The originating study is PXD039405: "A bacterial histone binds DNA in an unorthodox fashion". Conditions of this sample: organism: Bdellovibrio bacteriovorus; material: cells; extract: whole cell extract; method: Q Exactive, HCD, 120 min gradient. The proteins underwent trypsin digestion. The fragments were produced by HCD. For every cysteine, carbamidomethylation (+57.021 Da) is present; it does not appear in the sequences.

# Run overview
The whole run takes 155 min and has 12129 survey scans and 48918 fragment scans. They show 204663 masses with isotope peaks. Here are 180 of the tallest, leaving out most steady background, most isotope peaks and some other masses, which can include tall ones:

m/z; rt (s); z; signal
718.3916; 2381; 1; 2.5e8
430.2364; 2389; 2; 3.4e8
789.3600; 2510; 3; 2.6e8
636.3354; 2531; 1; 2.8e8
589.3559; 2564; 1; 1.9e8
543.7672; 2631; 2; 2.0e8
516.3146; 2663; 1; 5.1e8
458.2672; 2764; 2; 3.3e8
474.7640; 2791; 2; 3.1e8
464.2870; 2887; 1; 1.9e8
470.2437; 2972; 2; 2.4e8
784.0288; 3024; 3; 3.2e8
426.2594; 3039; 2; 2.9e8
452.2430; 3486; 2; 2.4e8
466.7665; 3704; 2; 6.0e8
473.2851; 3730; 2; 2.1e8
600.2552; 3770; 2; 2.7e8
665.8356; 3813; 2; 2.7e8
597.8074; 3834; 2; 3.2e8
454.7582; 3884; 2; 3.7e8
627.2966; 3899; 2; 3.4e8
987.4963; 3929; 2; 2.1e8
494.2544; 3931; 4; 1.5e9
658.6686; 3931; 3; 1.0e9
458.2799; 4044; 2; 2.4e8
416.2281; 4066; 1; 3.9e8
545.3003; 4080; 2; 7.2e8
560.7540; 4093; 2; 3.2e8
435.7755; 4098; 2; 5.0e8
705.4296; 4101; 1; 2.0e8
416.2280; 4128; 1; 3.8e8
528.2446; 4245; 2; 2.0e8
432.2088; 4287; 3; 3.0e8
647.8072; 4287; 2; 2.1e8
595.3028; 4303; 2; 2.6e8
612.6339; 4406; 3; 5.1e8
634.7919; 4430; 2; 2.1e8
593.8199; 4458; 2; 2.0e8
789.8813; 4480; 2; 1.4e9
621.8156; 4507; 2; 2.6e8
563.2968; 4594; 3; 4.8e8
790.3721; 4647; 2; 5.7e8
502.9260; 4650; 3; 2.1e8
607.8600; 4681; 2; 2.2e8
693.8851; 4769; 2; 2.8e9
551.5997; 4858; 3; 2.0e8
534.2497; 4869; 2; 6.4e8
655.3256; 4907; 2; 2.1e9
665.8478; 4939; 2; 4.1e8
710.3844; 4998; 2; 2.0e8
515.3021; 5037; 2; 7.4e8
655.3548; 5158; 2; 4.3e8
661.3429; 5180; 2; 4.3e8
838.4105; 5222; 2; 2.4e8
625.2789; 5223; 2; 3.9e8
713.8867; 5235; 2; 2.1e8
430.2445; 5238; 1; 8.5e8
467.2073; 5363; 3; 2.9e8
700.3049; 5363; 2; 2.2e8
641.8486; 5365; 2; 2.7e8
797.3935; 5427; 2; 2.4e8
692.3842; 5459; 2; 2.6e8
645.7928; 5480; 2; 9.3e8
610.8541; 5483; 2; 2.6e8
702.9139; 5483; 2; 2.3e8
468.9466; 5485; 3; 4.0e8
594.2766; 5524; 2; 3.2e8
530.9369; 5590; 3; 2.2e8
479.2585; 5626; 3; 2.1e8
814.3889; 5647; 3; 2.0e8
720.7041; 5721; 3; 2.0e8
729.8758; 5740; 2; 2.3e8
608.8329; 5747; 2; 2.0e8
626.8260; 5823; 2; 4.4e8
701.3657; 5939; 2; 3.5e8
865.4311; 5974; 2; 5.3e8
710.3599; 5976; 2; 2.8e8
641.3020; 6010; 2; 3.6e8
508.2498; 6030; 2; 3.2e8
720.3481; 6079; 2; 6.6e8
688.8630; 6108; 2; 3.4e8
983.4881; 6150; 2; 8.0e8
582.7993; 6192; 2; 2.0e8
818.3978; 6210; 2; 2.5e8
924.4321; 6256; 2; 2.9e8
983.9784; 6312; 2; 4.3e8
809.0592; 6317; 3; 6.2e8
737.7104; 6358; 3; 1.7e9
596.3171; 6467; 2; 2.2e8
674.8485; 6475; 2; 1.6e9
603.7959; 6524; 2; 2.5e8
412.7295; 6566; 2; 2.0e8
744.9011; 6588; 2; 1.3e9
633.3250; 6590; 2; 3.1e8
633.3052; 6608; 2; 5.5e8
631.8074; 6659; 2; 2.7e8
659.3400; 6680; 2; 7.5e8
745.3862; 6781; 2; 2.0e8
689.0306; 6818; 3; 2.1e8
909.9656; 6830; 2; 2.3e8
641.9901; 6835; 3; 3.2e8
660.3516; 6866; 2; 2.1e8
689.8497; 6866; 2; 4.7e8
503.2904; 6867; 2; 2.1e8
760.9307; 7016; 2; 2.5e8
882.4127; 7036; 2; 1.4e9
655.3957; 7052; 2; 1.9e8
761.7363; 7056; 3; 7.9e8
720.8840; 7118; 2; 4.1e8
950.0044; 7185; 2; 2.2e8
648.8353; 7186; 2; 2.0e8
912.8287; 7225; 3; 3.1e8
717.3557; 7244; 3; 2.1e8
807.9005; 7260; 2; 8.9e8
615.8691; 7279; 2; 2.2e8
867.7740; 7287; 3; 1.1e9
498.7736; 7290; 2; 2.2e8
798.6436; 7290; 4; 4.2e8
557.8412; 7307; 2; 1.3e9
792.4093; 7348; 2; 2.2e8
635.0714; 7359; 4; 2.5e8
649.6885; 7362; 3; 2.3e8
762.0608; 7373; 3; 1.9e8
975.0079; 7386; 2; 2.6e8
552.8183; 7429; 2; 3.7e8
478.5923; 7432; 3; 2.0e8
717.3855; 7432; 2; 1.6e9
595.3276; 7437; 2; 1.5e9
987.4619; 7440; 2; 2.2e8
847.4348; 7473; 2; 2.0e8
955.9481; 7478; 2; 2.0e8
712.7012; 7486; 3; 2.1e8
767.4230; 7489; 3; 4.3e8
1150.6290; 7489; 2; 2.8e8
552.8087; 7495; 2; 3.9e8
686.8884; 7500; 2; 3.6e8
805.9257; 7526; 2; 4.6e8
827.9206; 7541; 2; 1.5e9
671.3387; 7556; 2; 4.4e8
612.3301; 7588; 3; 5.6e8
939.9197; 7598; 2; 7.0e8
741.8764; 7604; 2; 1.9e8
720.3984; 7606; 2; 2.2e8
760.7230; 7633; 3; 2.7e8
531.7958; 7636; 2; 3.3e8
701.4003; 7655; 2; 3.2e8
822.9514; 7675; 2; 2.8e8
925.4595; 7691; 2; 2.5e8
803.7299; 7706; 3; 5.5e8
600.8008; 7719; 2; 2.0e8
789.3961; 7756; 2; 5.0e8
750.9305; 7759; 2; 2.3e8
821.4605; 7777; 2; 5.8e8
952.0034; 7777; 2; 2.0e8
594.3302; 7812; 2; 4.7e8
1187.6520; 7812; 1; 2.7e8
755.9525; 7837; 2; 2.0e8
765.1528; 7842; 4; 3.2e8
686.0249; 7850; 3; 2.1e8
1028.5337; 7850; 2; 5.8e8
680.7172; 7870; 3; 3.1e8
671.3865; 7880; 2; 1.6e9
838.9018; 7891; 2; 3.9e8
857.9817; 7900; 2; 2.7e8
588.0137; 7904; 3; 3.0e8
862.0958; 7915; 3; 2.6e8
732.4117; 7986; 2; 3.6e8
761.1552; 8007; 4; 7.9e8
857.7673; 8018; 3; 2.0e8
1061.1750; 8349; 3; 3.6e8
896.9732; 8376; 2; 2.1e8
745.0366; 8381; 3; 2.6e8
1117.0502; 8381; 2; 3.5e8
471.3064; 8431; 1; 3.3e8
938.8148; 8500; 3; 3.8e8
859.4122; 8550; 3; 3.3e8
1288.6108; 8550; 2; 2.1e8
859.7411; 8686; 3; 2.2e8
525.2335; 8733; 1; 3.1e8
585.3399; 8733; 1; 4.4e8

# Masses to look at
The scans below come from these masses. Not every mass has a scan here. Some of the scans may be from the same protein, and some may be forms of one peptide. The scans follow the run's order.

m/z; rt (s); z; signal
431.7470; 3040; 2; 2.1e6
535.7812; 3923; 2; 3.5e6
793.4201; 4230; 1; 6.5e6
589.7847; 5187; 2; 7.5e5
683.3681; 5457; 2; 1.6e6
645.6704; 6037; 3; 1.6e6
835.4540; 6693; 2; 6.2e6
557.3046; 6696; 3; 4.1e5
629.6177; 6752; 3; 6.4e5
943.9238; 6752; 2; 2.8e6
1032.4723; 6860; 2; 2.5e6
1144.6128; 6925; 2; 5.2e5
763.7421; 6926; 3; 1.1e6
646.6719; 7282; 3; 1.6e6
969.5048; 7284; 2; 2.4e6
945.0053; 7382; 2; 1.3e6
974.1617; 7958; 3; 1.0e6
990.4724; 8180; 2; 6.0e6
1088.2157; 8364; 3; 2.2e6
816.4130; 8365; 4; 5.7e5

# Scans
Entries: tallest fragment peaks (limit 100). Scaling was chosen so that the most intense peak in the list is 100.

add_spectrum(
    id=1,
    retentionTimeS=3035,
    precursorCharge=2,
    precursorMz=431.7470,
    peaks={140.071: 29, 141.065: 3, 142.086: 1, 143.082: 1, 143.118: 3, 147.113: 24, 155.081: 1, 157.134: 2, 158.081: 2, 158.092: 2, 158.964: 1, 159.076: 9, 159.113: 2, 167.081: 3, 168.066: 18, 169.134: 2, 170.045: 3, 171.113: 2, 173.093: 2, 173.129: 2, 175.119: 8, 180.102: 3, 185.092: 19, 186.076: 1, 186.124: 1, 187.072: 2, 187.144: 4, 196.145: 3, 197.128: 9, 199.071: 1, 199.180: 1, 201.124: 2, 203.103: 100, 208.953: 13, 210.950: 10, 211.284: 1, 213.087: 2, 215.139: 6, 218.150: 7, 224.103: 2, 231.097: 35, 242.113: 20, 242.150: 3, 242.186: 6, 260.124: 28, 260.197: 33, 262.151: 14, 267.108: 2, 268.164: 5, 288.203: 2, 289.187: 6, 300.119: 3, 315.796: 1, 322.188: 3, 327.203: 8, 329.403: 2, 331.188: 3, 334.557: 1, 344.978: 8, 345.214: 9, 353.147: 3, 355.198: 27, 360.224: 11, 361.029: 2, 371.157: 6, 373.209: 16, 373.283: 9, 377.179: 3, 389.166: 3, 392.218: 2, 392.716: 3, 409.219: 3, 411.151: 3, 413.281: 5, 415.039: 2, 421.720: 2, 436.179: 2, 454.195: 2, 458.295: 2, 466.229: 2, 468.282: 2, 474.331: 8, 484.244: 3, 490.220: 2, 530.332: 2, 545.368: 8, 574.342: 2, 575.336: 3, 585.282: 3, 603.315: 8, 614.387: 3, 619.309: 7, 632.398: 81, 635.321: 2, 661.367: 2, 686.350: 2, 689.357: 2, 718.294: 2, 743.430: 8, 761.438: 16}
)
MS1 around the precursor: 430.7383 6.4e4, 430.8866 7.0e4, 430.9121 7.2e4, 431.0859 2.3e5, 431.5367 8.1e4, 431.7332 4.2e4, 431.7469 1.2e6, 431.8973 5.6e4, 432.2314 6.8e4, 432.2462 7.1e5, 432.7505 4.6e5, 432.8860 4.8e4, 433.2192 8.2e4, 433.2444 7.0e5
Labelled peaks:
- y1 +K, 147.113
- y2 +L, 260.197
- y3 +I, 373.283
- y4 +T, 474.331
- y5 +A, 545.368
- y6 +S, 632.398
- y7 +E, 761.438
- b2 +TE, 231.097
- b4 +SA, 389.166
- b5 +T, 490.220
- y2-H2O, 242.186
- y6-H2O, 614.387
- y7-H2O, 743.430
- b2-H2O, 213.087
- b3-H2O, 300.119
- b4-H2O, 371.157
- b6-H2O, 585.282
- a2, 203.103
- internal SA-H2O, 141.065
- internal AT-H2O, 155.081
- internal SA, 159.076
- internal AT, 173.093
- internal TI-CO, 187.144
- internal TI-H2O, 197.128
- internal TI, 215.139
- internal SAT-H2O, 242.113
- internal SAT, 260.124
- internal SATI, 373.209
Leading candidate: TESATILK
ID confidence: 0.99
Looks chimeric with: LAHSPEEAVAAAK/3 at m/z 431.90, with y2 218.150, y3 289.187, b3 322.188, y4 360.224, b4 409.219, y6 530.332

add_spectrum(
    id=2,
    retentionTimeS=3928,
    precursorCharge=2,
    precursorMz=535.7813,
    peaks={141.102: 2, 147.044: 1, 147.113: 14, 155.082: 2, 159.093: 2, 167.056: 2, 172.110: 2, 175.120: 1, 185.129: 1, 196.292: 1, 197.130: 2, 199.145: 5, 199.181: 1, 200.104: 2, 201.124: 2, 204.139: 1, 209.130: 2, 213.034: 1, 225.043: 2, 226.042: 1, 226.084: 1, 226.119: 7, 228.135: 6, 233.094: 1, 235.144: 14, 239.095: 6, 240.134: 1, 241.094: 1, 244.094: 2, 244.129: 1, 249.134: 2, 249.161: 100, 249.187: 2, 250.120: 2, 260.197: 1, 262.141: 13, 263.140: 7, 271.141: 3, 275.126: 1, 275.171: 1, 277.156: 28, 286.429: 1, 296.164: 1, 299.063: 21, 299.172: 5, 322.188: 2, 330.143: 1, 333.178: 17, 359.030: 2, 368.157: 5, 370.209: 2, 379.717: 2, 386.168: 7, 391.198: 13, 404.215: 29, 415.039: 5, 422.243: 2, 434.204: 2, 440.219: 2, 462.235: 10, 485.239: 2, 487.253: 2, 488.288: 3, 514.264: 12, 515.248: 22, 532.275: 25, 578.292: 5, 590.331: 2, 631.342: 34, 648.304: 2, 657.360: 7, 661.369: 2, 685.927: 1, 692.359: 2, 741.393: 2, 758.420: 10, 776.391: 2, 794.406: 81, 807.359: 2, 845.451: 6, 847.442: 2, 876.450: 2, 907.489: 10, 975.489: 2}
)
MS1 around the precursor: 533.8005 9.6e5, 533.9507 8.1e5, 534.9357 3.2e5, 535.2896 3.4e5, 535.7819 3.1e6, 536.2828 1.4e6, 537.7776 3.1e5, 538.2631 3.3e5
Labelled peaks:
- y1 +K, 147.113
- y2 +D, 262.141
- y3 +A, 333.178
- y4 +A, 404.215
- y5 +Q, 532.275
- y6 +V, 631.342
- y7 +Y, 794.406
- y8 +L, 907.489
- b2 +YL, 277.156
- b3 +Y, 440.219
- y2-H2O, 244.129
- y5-H2O, 514.264
- y5-NH3, 515.248
- y7-H2O, 776.391
- a2, 249.161
- internal QA-CO, 172.110
- internal QA, 200.104
- internal VQ, 228.135
- internal YV-CO, 235.144
- internal YV, 263.140
- internal QAA, 271.141
- internal VQA, 299.172
- internal VQAA, 370.209
- internal QAAD, 386.168
- internal YVQ, 391.198
- internal YVQA, 462.235
Leading candidate: YLYVQAADK
ID confidence: 0.99

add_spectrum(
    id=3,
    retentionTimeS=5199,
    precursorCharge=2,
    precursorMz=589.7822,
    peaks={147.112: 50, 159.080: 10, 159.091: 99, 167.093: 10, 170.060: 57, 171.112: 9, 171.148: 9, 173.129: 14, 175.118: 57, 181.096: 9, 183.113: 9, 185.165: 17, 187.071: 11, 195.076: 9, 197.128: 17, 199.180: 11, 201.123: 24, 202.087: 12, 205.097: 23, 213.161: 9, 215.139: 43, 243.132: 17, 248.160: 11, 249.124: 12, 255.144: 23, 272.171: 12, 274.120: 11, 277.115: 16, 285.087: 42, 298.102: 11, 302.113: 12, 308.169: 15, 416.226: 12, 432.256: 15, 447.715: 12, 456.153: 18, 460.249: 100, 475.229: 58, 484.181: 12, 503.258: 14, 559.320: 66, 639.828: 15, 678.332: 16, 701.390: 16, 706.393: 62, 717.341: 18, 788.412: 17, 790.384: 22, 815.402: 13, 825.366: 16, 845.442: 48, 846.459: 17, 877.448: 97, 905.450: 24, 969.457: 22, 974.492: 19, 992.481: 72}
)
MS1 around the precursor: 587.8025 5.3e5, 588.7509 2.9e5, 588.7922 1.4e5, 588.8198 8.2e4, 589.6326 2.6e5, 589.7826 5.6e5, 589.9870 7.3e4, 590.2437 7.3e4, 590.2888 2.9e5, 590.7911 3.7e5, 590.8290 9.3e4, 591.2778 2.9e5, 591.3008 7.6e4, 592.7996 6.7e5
Labelled peaks:
- y1 +R, 175.118
- y2 +P, 272.171
- y4 +ST, 460.249
- y5 +V, 559.320
- y6 +F, 706.393
- y8 +GN, 877.448
- y9 +D, 992.481
- b2 +WD, 302.113
- y2-NH3, 255.144
- b4-NH3, 456.153
- a2, 274.120
- imm(W), 159.091
Leading candidate: WDGNFVSTPR
ID confidence: 0.99

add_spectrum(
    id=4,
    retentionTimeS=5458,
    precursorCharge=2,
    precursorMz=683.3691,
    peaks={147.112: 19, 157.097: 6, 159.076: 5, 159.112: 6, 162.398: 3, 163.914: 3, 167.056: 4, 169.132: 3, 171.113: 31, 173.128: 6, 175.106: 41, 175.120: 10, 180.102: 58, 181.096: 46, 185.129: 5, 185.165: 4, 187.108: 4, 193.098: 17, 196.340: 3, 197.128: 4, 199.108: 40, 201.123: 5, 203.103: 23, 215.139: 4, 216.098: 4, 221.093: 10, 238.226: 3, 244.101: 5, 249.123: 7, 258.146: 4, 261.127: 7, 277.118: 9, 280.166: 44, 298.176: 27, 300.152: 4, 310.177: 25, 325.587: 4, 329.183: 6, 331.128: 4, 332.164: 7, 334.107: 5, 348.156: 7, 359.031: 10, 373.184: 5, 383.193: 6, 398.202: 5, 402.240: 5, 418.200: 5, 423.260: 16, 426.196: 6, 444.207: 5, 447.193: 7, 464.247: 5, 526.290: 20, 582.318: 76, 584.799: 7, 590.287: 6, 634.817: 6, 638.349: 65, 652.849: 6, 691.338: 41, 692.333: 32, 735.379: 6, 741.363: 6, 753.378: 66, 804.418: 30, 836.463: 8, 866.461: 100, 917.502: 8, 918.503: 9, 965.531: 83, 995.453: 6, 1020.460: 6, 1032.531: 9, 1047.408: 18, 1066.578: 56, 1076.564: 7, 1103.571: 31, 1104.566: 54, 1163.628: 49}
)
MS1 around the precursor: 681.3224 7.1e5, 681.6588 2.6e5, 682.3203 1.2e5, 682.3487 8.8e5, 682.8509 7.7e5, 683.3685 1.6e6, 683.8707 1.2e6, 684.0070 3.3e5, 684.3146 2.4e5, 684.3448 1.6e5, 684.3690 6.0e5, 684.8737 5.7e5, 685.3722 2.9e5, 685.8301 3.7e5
Labelled peaks:
- y1 +K, 147.112
- y2 +Y, 310.177
- y3 +L, 423.260
- y6 +GGT, 638.349
- y7 +D, 753.378
- y8 +L, 866.461
- y9 +V, 965.531
- y10 +T, 1066.578
- y11 +P, 1163.628
- y11++, 582.318
- b2 +TT, 203.103
- b3 +P, 300.152
- b4-H2O, 383.193
- a2, 175.106
- internal GT, 159.076
- internal TP-CO, 171.113
- internal TV-CO, 173.128
- internal TP-H2O, 181.096
- internal TL-H2O, 197.128
- internal TP, 199.108
- internal TV, 201.123
- internal TL, 215.139
- internal GGT, 216.098
- internal PTV-H2O, 280.166
- internal PTV, 298.176
- internal GGTL, 329.183
- internal PTVLD, 526.290
Leading candidate: TTPTVLDGGTLYK
ID confidence: 0.99

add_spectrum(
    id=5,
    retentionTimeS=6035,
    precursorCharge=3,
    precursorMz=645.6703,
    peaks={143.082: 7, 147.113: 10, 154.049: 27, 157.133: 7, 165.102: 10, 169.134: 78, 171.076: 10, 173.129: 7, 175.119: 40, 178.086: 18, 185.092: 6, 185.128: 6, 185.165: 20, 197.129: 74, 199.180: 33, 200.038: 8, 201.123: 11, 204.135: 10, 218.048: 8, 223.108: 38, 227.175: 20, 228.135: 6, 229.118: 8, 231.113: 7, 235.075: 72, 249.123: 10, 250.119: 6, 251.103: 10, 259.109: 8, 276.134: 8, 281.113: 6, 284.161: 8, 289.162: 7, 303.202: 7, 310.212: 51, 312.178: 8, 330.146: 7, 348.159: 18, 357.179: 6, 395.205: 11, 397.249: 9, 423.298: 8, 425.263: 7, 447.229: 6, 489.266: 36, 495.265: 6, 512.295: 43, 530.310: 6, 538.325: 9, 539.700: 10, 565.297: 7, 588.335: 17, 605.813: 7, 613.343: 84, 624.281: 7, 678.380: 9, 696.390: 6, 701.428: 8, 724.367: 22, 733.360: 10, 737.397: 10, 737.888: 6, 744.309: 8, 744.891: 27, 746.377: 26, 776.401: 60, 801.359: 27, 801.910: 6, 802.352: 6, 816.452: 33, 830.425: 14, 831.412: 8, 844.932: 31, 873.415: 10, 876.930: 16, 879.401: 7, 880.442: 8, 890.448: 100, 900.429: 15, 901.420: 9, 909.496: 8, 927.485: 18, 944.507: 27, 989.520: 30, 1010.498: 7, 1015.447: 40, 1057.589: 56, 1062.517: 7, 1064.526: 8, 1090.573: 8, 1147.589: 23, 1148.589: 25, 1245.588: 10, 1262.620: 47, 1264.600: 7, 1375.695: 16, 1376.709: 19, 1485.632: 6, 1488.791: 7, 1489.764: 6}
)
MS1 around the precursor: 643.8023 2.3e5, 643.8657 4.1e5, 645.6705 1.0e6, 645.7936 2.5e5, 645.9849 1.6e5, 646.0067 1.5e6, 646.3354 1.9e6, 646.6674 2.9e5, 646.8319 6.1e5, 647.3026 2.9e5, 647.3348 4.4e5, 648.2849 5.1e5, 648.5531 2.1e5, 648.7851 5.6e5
Labelled peaks:
- y1 +R, 175.119
- y2 +H, 312.178
- y3 +I, 425.263
- y4 +S, 512.295
- y5 +T, 613.343
- y6 +Y, 776.401
- y7 +N, 890.448
- y8 +V, 989.520
- y8++, 495.265
- y9 +T, 1090.573
- y10 +G, 1147.589
- y11 +D, 1262.620
- y12 +I, 1375.695
- y13 +L, 1488.791
- y13++, 744.891
- b2 +YS, 251.103
- b3 +P, 348.159
- b4 +V, 447.229
- y7-NH3, 873.415
- y10-H2O++, 565.297
- y11-NH3, 1245.588
- b3-H2O, 330.146
- a2, 223.108
- internal SPV, 284.161
- internal PVL, 310.212
- internal SPVL, 397.249
- internal PVLI, 423.298
- internal PVLID, 538.325
- y10 M+1, 1148.589
- y12 M+1, 1376.709
Leading candidate: YSPVLIDGTVNYTSIHR
ID confidence: 0.99
Looks chimeric with: SM(+15.99)IQDLVGEVGK/2 at m/z 646.33, with y1 147.113, y2 204.135, b2 235.075, y3 303.202, y5 489.266, y6 588.335, y8 816.452, y9 944.507, y10 1057.589

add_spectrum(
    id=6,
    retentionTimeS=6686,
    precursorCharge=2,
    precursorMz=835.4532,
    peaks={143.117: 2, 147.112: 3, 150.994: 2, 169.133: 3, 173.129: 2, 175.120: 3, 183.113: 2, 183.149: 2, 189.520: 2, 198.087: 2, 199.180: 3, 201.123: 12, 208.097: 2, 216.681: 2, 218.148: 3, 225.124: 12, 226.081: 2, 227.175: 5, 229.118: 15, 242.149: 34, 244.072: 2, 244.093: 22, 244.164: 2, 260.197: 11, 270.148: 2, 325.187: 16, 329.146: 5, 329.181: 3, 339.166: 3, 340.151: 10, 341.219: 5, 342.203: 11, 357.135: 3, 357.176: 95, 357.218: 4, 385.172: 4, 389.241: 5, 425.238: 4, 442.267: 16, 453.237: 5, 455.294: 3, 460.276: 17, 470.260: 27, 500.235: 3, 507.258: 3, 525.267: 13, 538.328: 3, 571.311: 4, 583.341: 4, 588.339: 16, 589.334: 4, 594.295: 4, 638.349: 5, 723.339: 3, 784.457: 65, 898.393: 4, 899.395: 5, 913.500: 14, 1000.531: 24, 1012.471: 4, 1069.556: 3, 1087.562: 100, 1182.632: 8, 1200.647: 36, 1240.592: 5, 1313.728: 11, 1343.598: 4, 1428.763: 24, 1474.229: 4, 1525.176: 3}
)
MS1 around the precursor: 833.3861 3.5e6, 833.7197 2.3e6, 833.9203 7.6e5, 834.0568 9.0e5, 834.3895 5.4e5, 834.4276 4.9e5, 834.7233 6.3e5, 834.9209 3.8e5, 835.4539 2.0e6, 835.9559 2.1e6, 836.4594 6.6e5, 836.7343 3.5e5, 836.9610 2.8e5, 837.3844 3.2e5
Labelled peaks:
- y1 +K, 147.112
- y2 +L, 260.197
- y3 +E, 389.241
- y4 +A, 460.276
- y5 +Q, 588.339
- y7 +PV, 784.457
- y8 +E, 913.500
- y9 +S, 1000.531
- y10 +S, 1087.562
- y11 +L, 1200.647
- y12 +L, 1313.728
- y13 +D, 1428.763
- b2 +LQ, 242.149
- b3 +D, 357.176
- b4 +L, 470.260
- b5 +L, 583.341
- y4-H2O, 442.267
- y5-NH3, 571.311
- y10-H2O, 1069.556
- y11-H2O, 1182.632
- b2-NH3, 225.124
- b3-H2O, 339.166
- b3-NH3, 340.151
- b4-NH3, 453.237
- a3, 329.181
- internal LS-CO, 173.129
- internal LS-H2O, 183.113
- internal LL-CO, 199.180
- internal LS, 201.123
- internal LL, 227.175
- internal DL, 229.118
- internal QD, 244.093
- internal PVQ, 325.187
- internal QAE, 329.146
- internal DLL, 342.203
- internal PVQAE, 525.267
- internal PVQAEL, 638.349
Leading candidate: LQDLLSSEPVQAELK
ID confidence: 0.99

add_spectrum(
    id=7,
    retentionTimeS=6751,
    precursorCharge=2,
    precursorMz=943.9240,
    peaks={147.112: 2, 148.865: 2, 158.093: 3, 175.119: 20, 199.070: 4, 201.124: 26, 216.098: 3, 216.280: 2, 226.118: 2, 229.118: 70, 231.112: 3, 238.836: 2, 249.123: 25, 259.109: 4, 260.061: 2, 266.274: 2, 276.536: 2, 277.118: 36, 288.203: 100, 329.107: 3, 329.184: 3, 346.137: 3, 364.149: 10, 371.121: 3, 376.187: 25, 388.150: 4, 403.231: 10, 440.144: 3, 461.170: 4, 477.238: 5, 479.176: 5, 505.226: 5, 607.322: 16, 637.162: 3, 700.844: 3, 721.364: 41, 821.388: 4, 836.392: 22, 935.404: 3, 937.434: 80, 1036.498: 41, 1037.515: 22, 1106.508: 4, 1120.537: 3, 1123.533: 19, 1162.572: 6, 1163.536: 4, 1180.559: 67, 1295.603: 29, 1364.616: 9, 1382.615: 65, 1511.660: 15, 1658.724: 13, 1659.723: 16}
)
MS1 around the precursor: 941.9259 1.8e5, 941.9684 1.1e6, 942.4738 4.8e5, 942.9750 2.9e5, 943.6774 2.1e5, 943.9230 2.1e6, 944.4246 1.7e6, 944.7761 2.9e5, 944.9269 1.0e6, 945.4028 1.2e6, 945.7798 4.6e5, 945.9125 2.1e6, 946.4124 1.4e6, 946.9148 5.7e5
Labelled peaks:
- y1 +R, 175.119
- y2 +I, 288.203
- y3 +D, 403.231
- y5 +GF, 607.322
- y6 +N, 721.364
- y7 +D, 836.392
- y8 +T, 937.434
- y9 +V, 1036.498
- y10 +S, 1123.533
- y11 +G, 1180.559
- y12 +D, 1295.603
- y13 +S, 1382.615
- y14 +E, 1511.660
- y15 +F, 1658.724
- b2 +VE, 229.118
- b3 +F, 376.187
- b4 +E, 505.226
- y1-NH3, 158.093
- y10-NH3, 1106.508
- y11-NH3, 1163.536
- y13-H2O, 1364.616
- a2, 201.124
- a4, 477.238
- prec-NH3++, 935.404
- internal EF-CO, 249.123
- internal EF-H2O, 259.109
- internal EF, 277.118
- internal FES-H2O, 346.137
- internal FES, 364.149
- internal FESD, 479.176
- y15 M+1, 1659.723
Leading candidate: VEFESDGSVTDNGFDIR
ID confidence: 0.99

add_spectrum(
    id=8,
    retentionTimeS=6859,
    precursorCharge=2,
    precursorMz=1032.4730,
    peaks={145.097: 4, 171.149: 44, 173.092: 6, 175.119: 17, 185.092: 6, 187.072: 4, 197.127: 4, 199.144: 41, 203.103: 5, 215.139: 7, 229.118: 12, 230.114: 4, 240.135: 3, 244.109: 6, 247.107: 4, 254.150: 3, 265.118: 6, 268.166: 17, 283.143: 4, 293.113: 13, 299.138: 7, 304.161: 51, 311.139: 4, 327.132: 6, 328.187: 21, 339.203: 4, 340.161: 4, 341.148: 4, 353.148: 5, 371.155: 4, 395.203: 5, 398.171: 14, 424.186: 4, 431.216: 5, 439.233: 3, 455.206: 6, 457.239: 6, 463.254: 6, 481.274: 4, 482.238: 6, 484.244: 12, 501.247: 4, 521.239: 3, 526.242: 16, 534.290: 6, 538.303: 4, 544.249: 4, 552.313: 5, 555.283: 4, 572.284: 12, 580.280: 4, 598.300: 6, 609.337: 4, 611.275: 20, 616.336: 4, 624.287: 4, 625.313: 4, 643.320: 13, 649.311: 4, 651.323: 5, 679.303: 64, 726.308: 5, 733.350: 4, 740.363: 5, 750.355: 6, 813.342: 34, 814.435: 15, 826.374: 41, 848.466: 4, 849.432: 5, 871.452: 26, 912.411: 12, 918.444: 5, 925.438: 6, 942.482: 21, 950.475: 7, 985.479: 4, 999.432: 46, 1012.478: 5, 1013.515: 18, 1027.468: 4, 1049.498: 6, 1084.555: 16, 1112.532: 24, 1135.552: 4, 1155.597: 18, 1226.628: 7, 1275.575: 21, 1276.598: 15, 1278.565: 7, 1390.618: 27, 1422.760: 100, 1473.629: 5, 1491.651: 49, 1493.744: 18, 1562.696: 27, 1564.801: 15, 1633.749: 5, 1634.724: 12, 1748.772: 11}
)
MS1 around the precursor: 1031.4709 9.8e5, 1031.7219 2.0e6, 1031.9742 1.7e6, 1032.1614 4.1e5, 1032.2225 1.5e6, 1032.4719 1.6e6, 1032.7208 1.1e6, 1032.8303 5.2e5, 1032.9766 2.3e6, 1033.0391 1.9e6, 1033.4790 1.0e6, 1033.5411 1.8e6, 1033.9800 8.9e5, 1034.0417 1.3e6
Labelled peaks:
- y1 +R, 175.119
- y3 +GY, 395.203
- y4 +S, 482.238
- y5 +E, 611.275
- y6 +D, 726.308
- y7 +S, 813.342
- y8 +V, 912.411
- y9 +S, 999.432
- y10 +L, 1112.532
- y11 +Y, 1275.575
- y12 +D, 1390.618
- y13 +T, 1491.651
- y14 +A, 1562.696
- y15 +A, 1633.749
- y16 +D, 1748.772
- b2 +TT, 203.103
- b4 +ID, 431.216
- y13-H2O, 1473.629
- b2-H2O, 185.092
- b5-H2O, 484.244
- b6-H2O, 555.283
- internal YLSV, 463.254
Leading candidate: TTIDAATDYLSVSDESGYR
ID confidence: 0.99
Looks chimeric with: WGVSAAAPVAAAAAGPAAAVEEK/2 at m/z 1033.04, with b2 244.109, b5 501.247, b6 572.284, b7 643.320, y8 814.435, y9 871.452, y13 1155.597, y16 1422.760

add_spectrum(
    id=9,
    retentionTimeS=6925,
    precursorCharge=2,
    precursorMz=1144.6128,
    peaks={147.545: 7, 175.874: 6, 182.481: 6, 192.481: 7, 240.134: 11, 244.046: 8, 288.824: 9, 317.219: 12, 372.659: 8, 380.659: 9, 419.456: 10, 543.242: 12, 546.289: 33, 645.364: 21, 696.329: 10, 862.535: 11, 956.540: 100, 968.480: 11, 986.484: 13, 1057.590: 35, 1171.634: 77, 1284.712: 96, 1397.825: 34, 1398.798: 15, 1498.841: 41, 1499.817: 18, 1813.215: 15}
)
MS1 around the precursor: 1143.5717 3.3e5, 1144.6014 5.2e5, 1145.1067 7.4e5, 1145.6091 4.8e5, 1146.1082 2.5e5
Labelled peaks:
- y3 +GIK, 317.219
- y5 +ND, 546.289
- y6 +V, 645.364
- y9 +PTL, 956.540
- y10 +T, 1057.590
- y11 +N, 1171.634
- y12 +L, 1284.712
- y14 +TI, 1498.841
- b3-H2O, 240.134
- b6-H2O, 543.242
- b10-H2O, 986.484
Leading candidate: GTVSSEQTTILNTPTLVNDGIK
ID confidence: 0.90

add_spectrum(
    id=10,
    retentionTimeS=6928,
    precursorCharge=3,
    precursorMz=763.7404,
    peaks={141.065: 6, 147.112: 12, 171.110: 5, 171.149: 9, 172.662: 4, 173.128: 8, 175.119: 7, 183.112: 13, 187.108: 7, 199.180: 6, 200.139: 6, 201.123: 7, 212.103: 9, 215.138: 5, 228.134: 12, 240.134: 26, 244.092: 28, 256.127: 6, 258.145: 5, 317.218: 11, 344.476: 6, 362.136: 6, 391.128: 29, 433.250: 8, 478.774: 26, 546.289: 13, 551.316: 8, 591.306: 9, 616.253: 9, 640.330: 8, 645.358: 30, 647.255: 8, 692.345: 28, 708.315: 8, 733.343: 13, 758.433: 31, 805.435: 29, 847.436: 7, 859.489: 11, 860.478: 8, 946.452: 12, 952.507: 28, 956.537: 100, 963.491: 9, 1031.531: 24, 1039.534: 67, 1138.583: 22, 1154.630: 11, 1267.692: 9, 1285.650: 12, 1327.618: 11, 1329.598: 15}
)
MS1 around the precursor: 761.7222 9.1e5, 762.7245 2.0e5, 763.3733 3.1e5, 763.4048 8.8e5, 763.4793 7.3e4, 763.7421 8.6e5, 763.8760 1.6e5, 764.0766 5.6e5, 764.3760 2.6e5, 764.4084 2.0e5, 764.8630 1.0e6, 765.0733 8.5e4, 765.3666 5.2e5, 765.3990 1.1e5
Labelled peaks:
- y1 +K, 147.112
- y3 +GI, 317.218
- y5 +ND, 546.289
- y6 +V, 645.358
- y7 +L, 758.433
- y8 +T, 859.489
- y9 +P, 956.537
- y9++, 478.774
- b3 +GTV, 258.145
- y12-NH3, 1267.692
- b2-H2O, 141.065
- b3-H2O, 240.134
- internal PTLVND, 640.330
Leading candidate: GTVSSEQTTILNTPTLVNDGIK isolated at M+1
ID confidence: 0.90

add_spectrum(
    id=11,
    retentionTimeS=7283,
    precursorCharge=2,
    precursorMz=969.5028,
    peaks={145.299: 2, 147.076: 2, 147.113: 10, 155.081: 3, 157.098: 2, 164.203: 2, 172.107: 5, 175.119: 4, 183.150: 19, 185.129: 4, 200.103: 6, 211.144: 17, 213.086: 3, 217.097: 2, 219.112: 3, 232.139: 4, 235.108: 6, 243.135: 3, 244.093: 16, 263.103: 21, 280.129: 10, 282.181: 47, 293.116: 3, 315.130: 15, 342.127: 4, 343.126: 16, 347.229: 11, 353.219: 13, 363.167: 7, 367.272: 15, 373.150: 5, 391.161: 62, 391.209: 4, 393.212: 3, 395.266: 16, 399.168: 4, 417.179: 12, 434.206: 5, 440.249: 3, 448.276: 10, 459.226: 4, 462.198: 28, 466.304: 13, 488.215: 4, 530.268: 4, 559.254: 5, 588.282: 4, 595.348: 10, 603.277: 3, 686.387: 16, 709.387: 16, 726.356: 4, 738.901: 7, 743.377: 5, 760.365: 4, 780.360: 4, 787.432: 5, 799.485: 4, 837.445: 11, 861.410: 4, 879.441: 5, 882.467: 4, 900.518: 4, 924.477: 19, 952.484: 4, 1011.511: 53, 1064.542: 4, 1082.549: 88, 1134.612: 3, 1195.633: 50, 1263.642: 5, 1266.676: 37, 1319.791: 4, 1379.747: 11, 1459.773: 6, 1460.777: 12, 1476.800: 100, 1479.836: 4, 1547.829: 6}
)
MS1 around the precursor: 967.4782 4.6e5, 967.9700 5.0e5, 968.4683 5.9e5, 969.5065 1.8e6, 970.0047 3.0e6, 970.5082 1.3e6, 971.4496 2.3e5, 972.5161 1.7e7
Labelled peaks:
- y1 +K, 147.113
- y3 +SI, 347.229
- y4 +T, 448.276
- y5 +F, 595.348
- y6 +N, 709.387
- y7 +Q, 837.445
- y8 +S, 924.477
- y9 +S, 1011.511
- y10 +A, 1082.549
- y11 +I, 1195.633
- y12 +A, 1266.676
- y13 +L, 1379.747
- y14 +P, 1476.800
- y14++, 738.901
- y15 +A, 1547.829
- b2 +FD, 263.103
- b3 +Q, 391.161
- b4 +A, 462.198
- b5 +P, 559.254
- b7 +LA, 743.377
- y10-H2O, 1064.542
- y14-NH3, 1459.773
- b3-H2O, 373.150
- a2, 235.108
- a3, 363.167
- a4, 434.206
- internal QA-CO, 172.107
- internal PL-CO, 183.150
- internal LA, 185.129
- internal QA, 200.103
- internal PL, 211.144
- internal DQ, 244.093
- internal APL, 282.181
- internal DQA, 315.130
- internal APLA, 353.219
- internal PLAI, 395.266
- internal PLAIA, 466.304
Leading candidate: FDQAPLAIASSQNFTSIK
ID confidence: 0.99

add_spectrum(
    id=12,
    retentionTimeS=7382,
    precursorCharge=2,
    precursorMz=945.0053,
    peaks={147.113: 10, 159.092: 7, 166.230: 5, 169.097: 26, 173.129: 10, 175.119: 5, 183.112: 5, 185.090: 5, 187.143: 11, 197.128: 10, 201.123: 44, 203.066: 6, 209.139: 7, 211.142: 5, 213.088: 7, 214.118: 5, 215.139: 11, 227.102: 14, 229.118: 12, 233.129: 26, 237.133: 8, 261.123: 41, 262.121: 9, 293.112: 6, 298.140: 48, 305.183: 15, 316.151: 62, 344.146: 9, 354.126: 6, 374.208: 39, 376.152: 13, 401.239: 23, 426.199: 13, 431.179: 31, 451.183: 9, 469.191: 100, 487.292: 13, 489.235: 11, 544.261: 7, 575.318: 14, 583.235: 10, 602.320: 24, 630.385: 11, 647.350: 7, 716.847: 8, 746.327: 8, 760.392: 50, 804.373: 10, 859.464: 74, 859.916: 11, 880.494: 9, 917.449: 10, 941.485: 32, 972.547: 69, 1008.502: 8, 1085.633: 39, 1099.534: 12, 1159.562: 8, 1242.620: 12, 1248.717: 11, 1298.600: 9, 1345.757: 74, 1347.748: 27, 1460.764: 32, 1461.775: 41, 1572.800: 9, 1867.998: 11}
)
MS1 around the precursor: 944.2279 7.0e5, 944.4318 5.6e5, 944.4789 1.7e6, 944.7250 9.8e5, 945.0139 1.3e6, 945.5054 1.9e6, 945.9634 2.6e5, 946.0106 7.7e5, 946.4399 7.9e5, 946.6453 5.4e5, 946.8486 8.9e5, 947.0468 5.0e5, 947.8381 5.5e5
Labelled peaks:
- y1 +K, 147.113
- y3 +SA, 305.183
- y6 +GNV, 575.318
- y8 +NA, 760.392
- y9 +V, 859.464
- y10 +I, 972.547
- y11 +I, 1085.633
- y13 +PY, 1345.757
- y14 +D, 1460.764
- b2 +IS, 201.123
- b3 +D, 316.151
- b5 +ID, 544.261
- b7 +PY, 804.373
- b8 +I, 917.449
- b2-H2O, 183.112
- b3-H2O, 298.140
- a2, 173.129
- internal DP-CO, 185.090
- internal SD, 203.066
- internal DP, 213.088
- internal VN, 214.118
- internal DI, 229.118
- internal PY-CO, 233.129
- internal PY, 261.123
- internal DID, 344.146
- internal PYI, 374.208
- internal DPY, 376.152
- internal SDID, 431.179
- internal PYII, 487.292
- internal IDPY, 489.235
- y14 M+1, 1461.775
Leading candidate: ISDIDPYIIVNAGNVSAK
ID confidence: 0.99

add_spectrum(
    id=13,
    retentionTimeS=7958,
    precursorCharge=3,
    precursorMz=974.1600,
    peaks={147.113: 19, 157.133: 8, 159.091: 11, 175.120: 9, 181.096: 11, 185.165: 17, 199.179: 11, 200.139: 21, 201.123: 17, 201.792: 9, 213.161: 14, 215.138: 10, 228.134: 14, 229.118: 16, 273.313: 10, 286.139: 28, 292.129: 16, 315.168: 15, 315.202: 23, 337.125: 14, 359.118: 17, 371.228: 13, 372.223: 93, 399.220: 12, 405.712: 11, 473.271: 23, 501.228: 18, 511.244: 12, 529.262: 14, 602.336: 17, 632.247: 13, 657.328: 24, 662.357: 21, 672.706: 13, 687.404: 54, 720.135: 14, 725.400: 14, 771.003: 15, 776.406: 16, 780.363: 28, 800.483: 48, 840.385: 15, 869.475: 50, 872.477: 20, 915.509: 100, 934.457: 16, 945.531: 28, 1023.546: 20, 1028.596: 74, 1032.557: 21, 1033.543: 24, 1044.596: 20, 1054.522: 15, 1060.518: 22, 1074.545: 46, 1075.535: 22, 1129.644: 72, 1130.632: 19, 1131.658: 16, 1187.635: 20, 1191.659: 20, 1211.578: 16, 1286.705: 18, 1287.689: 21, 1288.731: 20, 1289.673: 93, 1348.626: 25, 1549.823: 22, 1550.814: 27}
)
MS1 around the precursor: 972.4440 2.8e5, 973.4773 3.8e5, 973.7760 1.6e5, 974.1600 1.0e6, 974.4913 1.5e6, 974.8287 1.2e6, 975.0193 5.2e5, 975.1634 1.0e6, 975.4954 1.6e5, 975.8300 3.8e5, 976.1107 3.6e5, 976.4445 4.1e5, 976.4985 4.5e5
Labelled peaks:
- y1 +K, 147.113
- y3 +PA, 315.202
- y4 +G, 372.223
- y5 +T, 473.271
- y7 +TL, 687.404
- y8 +L, 800.483
- y9 +D, 915.509
- y10 +L, 1028.596
- y11 +T, 1129.644
- y12 +C, 1289.673
- b2 +IV, 213.161
- b6, 529.262
- b10, 869.475
- y2-H2O, 200.139
- y2-NH3, 201.123
- y5-H2O++, 228.134
- a2, 185.165
- internal TL, 215.138
- internal LD, 229.118
- internal YQ, 292.129
- internal SGGL, 315.168
- internal NDE, 359.118
Leading candidate: IVDSGGLAGVYQNDELCTLDLTLTGPAK
ID confidence: 0.90

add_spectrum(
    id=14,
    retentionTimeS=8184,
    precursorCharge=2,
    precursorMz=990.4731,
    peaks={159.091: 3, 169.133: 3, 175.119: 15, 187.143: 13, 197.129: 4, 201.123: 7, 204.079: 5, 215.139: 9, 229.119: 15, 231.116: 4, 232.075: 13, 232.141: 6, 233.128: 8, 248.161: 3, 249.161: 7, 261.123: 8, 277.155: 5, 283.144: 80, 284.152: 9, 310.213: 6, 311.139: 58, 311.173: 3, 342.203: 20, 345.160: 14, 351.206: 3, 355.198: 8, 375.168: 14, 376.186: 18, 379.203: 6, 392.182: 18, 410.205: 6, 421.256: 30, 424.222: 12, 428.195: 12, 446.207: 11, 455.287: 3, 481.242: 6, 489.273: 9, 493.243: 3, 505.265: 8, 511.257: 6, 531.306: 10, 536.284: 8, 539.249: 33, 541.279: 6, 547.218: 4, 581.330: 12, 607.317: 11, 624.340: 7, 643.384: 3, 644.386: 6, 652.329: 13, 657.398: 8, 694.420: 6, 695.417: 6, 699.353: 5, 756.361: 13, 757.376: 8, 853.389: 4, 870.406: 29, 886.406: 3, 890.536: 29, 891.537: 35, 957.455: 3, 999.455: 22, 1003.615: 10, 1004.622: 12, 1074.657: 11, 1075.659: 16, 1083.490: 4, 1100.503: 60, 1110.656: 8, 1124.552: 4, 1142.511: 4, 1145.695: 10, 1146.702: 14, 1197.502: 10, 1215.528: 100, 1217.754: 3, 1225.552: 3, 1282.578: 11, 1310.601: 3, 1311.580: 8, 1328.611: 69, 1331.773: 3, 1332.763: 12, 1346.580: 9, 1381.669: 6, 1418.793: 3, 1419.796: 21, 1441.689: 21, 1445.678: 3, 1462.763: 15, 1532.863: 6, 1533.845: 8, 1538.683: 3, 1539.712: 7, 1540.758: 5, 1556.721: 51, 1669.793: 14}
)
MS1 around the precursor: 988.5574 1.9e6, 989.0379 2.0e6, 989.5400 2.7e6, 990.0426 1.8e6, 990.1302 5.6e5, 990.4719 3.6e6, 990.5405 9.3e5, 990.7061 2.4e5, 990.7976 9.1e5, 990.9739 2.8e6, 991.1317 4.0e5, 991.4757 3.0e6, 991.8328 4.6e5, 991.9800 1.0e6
Labelled peaks:
- y1 +R, 175.119
- y3 +FV, 421.256
- y4 +D, 536.284
- y5 +Y, 699.353
- y6 +G, 756.361
- y7 +N, 870.406
- y8 +E, 999.455
- y9 +T, 1100.503
- y10 +D, 1215.528
- y11 +L, 1328.611
- y12 +L, 1441.689
- y13 +D, 1556.721
- y14 +I, 1669.793
- b2 +FY, 311.139
- b3 +I, 424.222
- b4 +D, 539.249
- b5 +L, 652.329
- y7-NH3, 853.389
- y9-NH3, 1083.490
- y10-H2O, 1197.502
- y11-H2O, 1310.601
- y11-NH3, 1311.580
- y13-NH3, 1539.712
- a2, 283.144
- a4, 511.257
- a5, 624.340
- internal ID-CO, 201.123
- internal ID, 229.119
- internal YI-CO, 249.161
- internal YI, 277.155
- internal IDL, 342.203
- internal YID, 392.182
- internal IDLL, 455.287
- internal YIDL, 505.265
Leading candidate: FYIDLLDTENGYDFVR
ID confidence: 0.99
Looks chimeric with: TICALSDAAALPVLSFVTK/2 at m/z 989.04, with b2 215.139, y2 248.161, b3 375.168, b4 446.207, y5 581.330, y8 890.536, y9 1003.615, y10 1074.657, y11 1145.695, y14 1418.793

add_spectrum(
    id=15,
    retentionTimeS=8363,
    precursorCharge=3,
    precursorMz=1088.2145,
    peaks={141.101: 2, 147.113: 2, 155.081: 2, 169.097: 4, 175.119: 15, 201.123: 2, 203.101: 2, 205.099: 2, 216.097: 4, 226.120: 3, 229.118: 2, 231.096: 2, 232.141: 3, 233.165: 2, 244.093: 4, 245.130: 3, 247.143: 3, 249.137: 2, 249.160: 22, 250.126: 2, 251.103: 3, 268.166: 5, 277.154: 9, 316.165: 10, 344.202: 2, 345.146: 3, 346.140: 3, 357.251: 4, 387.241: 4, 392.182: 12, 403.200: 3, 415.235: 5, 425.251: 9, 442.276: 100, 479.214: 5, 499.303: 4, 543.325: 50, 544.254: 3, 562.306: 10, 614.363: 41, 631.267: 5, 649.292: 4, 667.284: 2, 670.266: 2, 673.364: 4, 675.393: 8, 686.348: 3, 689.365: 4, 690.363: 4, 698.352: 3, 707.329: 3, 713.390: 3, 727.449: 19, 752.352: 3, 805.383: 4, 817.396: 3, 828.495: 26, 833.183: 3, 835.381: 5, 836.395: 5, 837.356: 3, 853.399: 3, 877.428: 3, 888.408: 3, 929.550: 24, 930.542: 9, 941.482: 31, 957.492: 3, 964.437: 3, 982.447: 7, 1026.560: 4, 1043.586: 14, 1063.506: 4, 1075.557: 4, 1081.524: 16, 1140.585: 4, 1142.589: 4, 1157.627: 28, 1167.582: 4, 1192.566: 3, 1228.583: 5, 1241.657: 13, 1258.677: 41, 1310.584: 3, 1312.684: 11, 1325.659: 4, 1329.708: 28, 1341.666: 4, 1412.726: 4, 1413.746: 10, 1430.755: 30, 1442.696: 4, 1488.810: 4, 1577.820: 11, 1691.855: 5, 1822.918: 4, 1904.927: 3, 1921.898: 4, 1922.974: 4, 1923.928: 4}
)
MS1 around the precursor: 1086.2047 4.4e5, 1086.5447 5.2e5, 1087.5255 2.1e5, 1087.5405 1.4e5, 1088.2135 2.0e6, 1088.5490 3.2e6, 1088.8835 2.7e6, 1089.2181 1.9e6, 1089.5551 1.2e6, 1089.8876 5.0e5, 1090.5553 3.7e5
Labelled peaks:
- y1 +R, 175.119
- y4 +PGI, 442.276
- y5 +T, 543.325
- y6 +A, 614.363
- y7 +L, 727.449
- y8 +T, 828.495
- y9 +T, 929.550
- y10 +N, 1043.586
- y11 +N, 1157.627
- y12 +T, 1258.677
- y13 +A, 1329.708
- y14 +T, 1430.755
- y15 +F, 1577.820
- y16 +N, 1691.855
- b2 +YL, 277.154
- b3 +D, 392.182
- b4 +S, 479.214
- b6 +TS, 667.284
- b8 +PA, 835.381
- b9 +F, 982.447
- b10 +V, 1081.524
- b11 +F, 1228.583
- b12 +I, 1341.666
- b13 +T, 1442.696
- y4-NH3, 425.251
- y10-NH3, 1026.560
- y11-NH3, 1140.585
- y12-NH3, 1241.657
- y13-NH3, 1312.684
- y14-H2O, 1412.726
- y14-NH3, 1413.746
- y18-NH3, 1904.927
- b6-H2O, 649.292
- b9-H2O, 964.437
- b10-H2O, 1063.506
- a2, 249.160
- internal PA-CO, 141.101
- internal PG, 155.081
- internal PA, 169.097
- internal LD-CO, 201.123
- internal TT, 203.101
- internal TN, 216.097
- internal LD, 229.118
- internal TE, 231.096
- internal EN, 244.093
- internal FV, 247.143
- internal PGI, 268.166
- internal PAF, 316.165
- internal SPAF, 403.200
- internal PAFV, 415.235
- internal PAFVF, 562.306
Leading candidate: YLDSTSPAFVFITENFTATNNTTLATPGIR
ID confidence: 0.99

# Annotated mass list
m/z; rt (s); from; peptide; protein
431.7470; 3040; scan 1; TESATILK; CUB domain-containing protein (Q6MNU6)
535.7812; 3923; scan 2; YLYVQAADK; CUB domain-containing protein (Q6MNU6)
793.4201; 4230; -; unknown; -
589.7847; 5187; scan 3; WDGNFVSTPR; CUB domain-containing protein (Q6MNU6)
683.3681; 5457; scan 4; TTPTVLDGGTLYK; CUB domain-containing protein (Q6MNU6)
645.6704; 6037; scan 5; YSPVLIDGTVNYTSIHR; CUB domain-containing protein (Q6MNU6)
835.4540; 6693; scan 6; LQDLLSSEPVQAELK; CUB domain-containing protein (Q6MNU6)
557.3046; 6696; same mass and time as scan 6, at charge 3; LQDLLSSEPVQAELK; CUB domain-containing protein (Q6MNU6)
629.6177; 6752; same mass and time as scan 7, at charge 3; VEFESDGSVTDNGFDIR; CUB domain-containing protein (Q6MNU6)
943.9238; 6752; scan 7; VEFESDGSVTDNGFDIR; CUB domain-containing protein (Q6MNU6)
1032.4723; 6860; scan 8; TTIDAATDYLSVSDESGYR; CUB domain-containing protein (Q6MNU6)
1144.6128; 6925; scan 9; GTVSSEQTTILNTPTLVNDGIK; CUB domain-containing protein (Q6MNU6)
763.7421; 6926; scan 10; GTVSSEQTTILNTPTLVNDGIK isolated at M+1; CUB domain-containing protein (Q6MNU6)
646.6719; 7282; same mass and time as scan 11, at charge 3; FDQAPLAIASSQNFTSIK; CUB domain-containing protein (Q6MNU6)
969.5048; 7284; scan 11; FDQAPLAIASSQNFTSIK; CUB domain-containing protein (Q6MNU6)
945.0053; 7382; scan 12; ISDIDPYIIVNAGNVSAK; CUB domain-containing protein (Q6MNU6)
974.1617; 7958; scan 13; IVDSGGLAGVYQNDELCTLDLTLTGPAK; CUB domain-containing protein (Q6MNU6)
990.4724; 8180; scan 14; FYIDLLDTENGYDFVR; CUB domain-containing protein (Q6MNU6)
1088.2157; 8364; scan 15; YLDSTSPAFVFITENFTATNNTTLATPGIR; CUB domain-containing protein (Q6MNU6)
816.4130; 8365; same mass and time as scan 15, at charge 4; YLDSTSPAFVFITENFTATNNTTLATPGIR; CUB domain-containing protein (Q6MNU6)

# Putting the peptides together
- Scans 1, 2, 3, 4, 5, 6, 7, 8, 9, 10, 11, 12, 13, 14 and 15: 14 peptides of CUB domain-containing protein (Bd1137, Q6MNU6). These scans cover residues 30-62, 124-131, 168-206, 332-375, 404-420, 1048-1064, 1151-1169, 1186-1207, 1434-1446, 1568-1585 and 1609-1618 of its 1625 residues.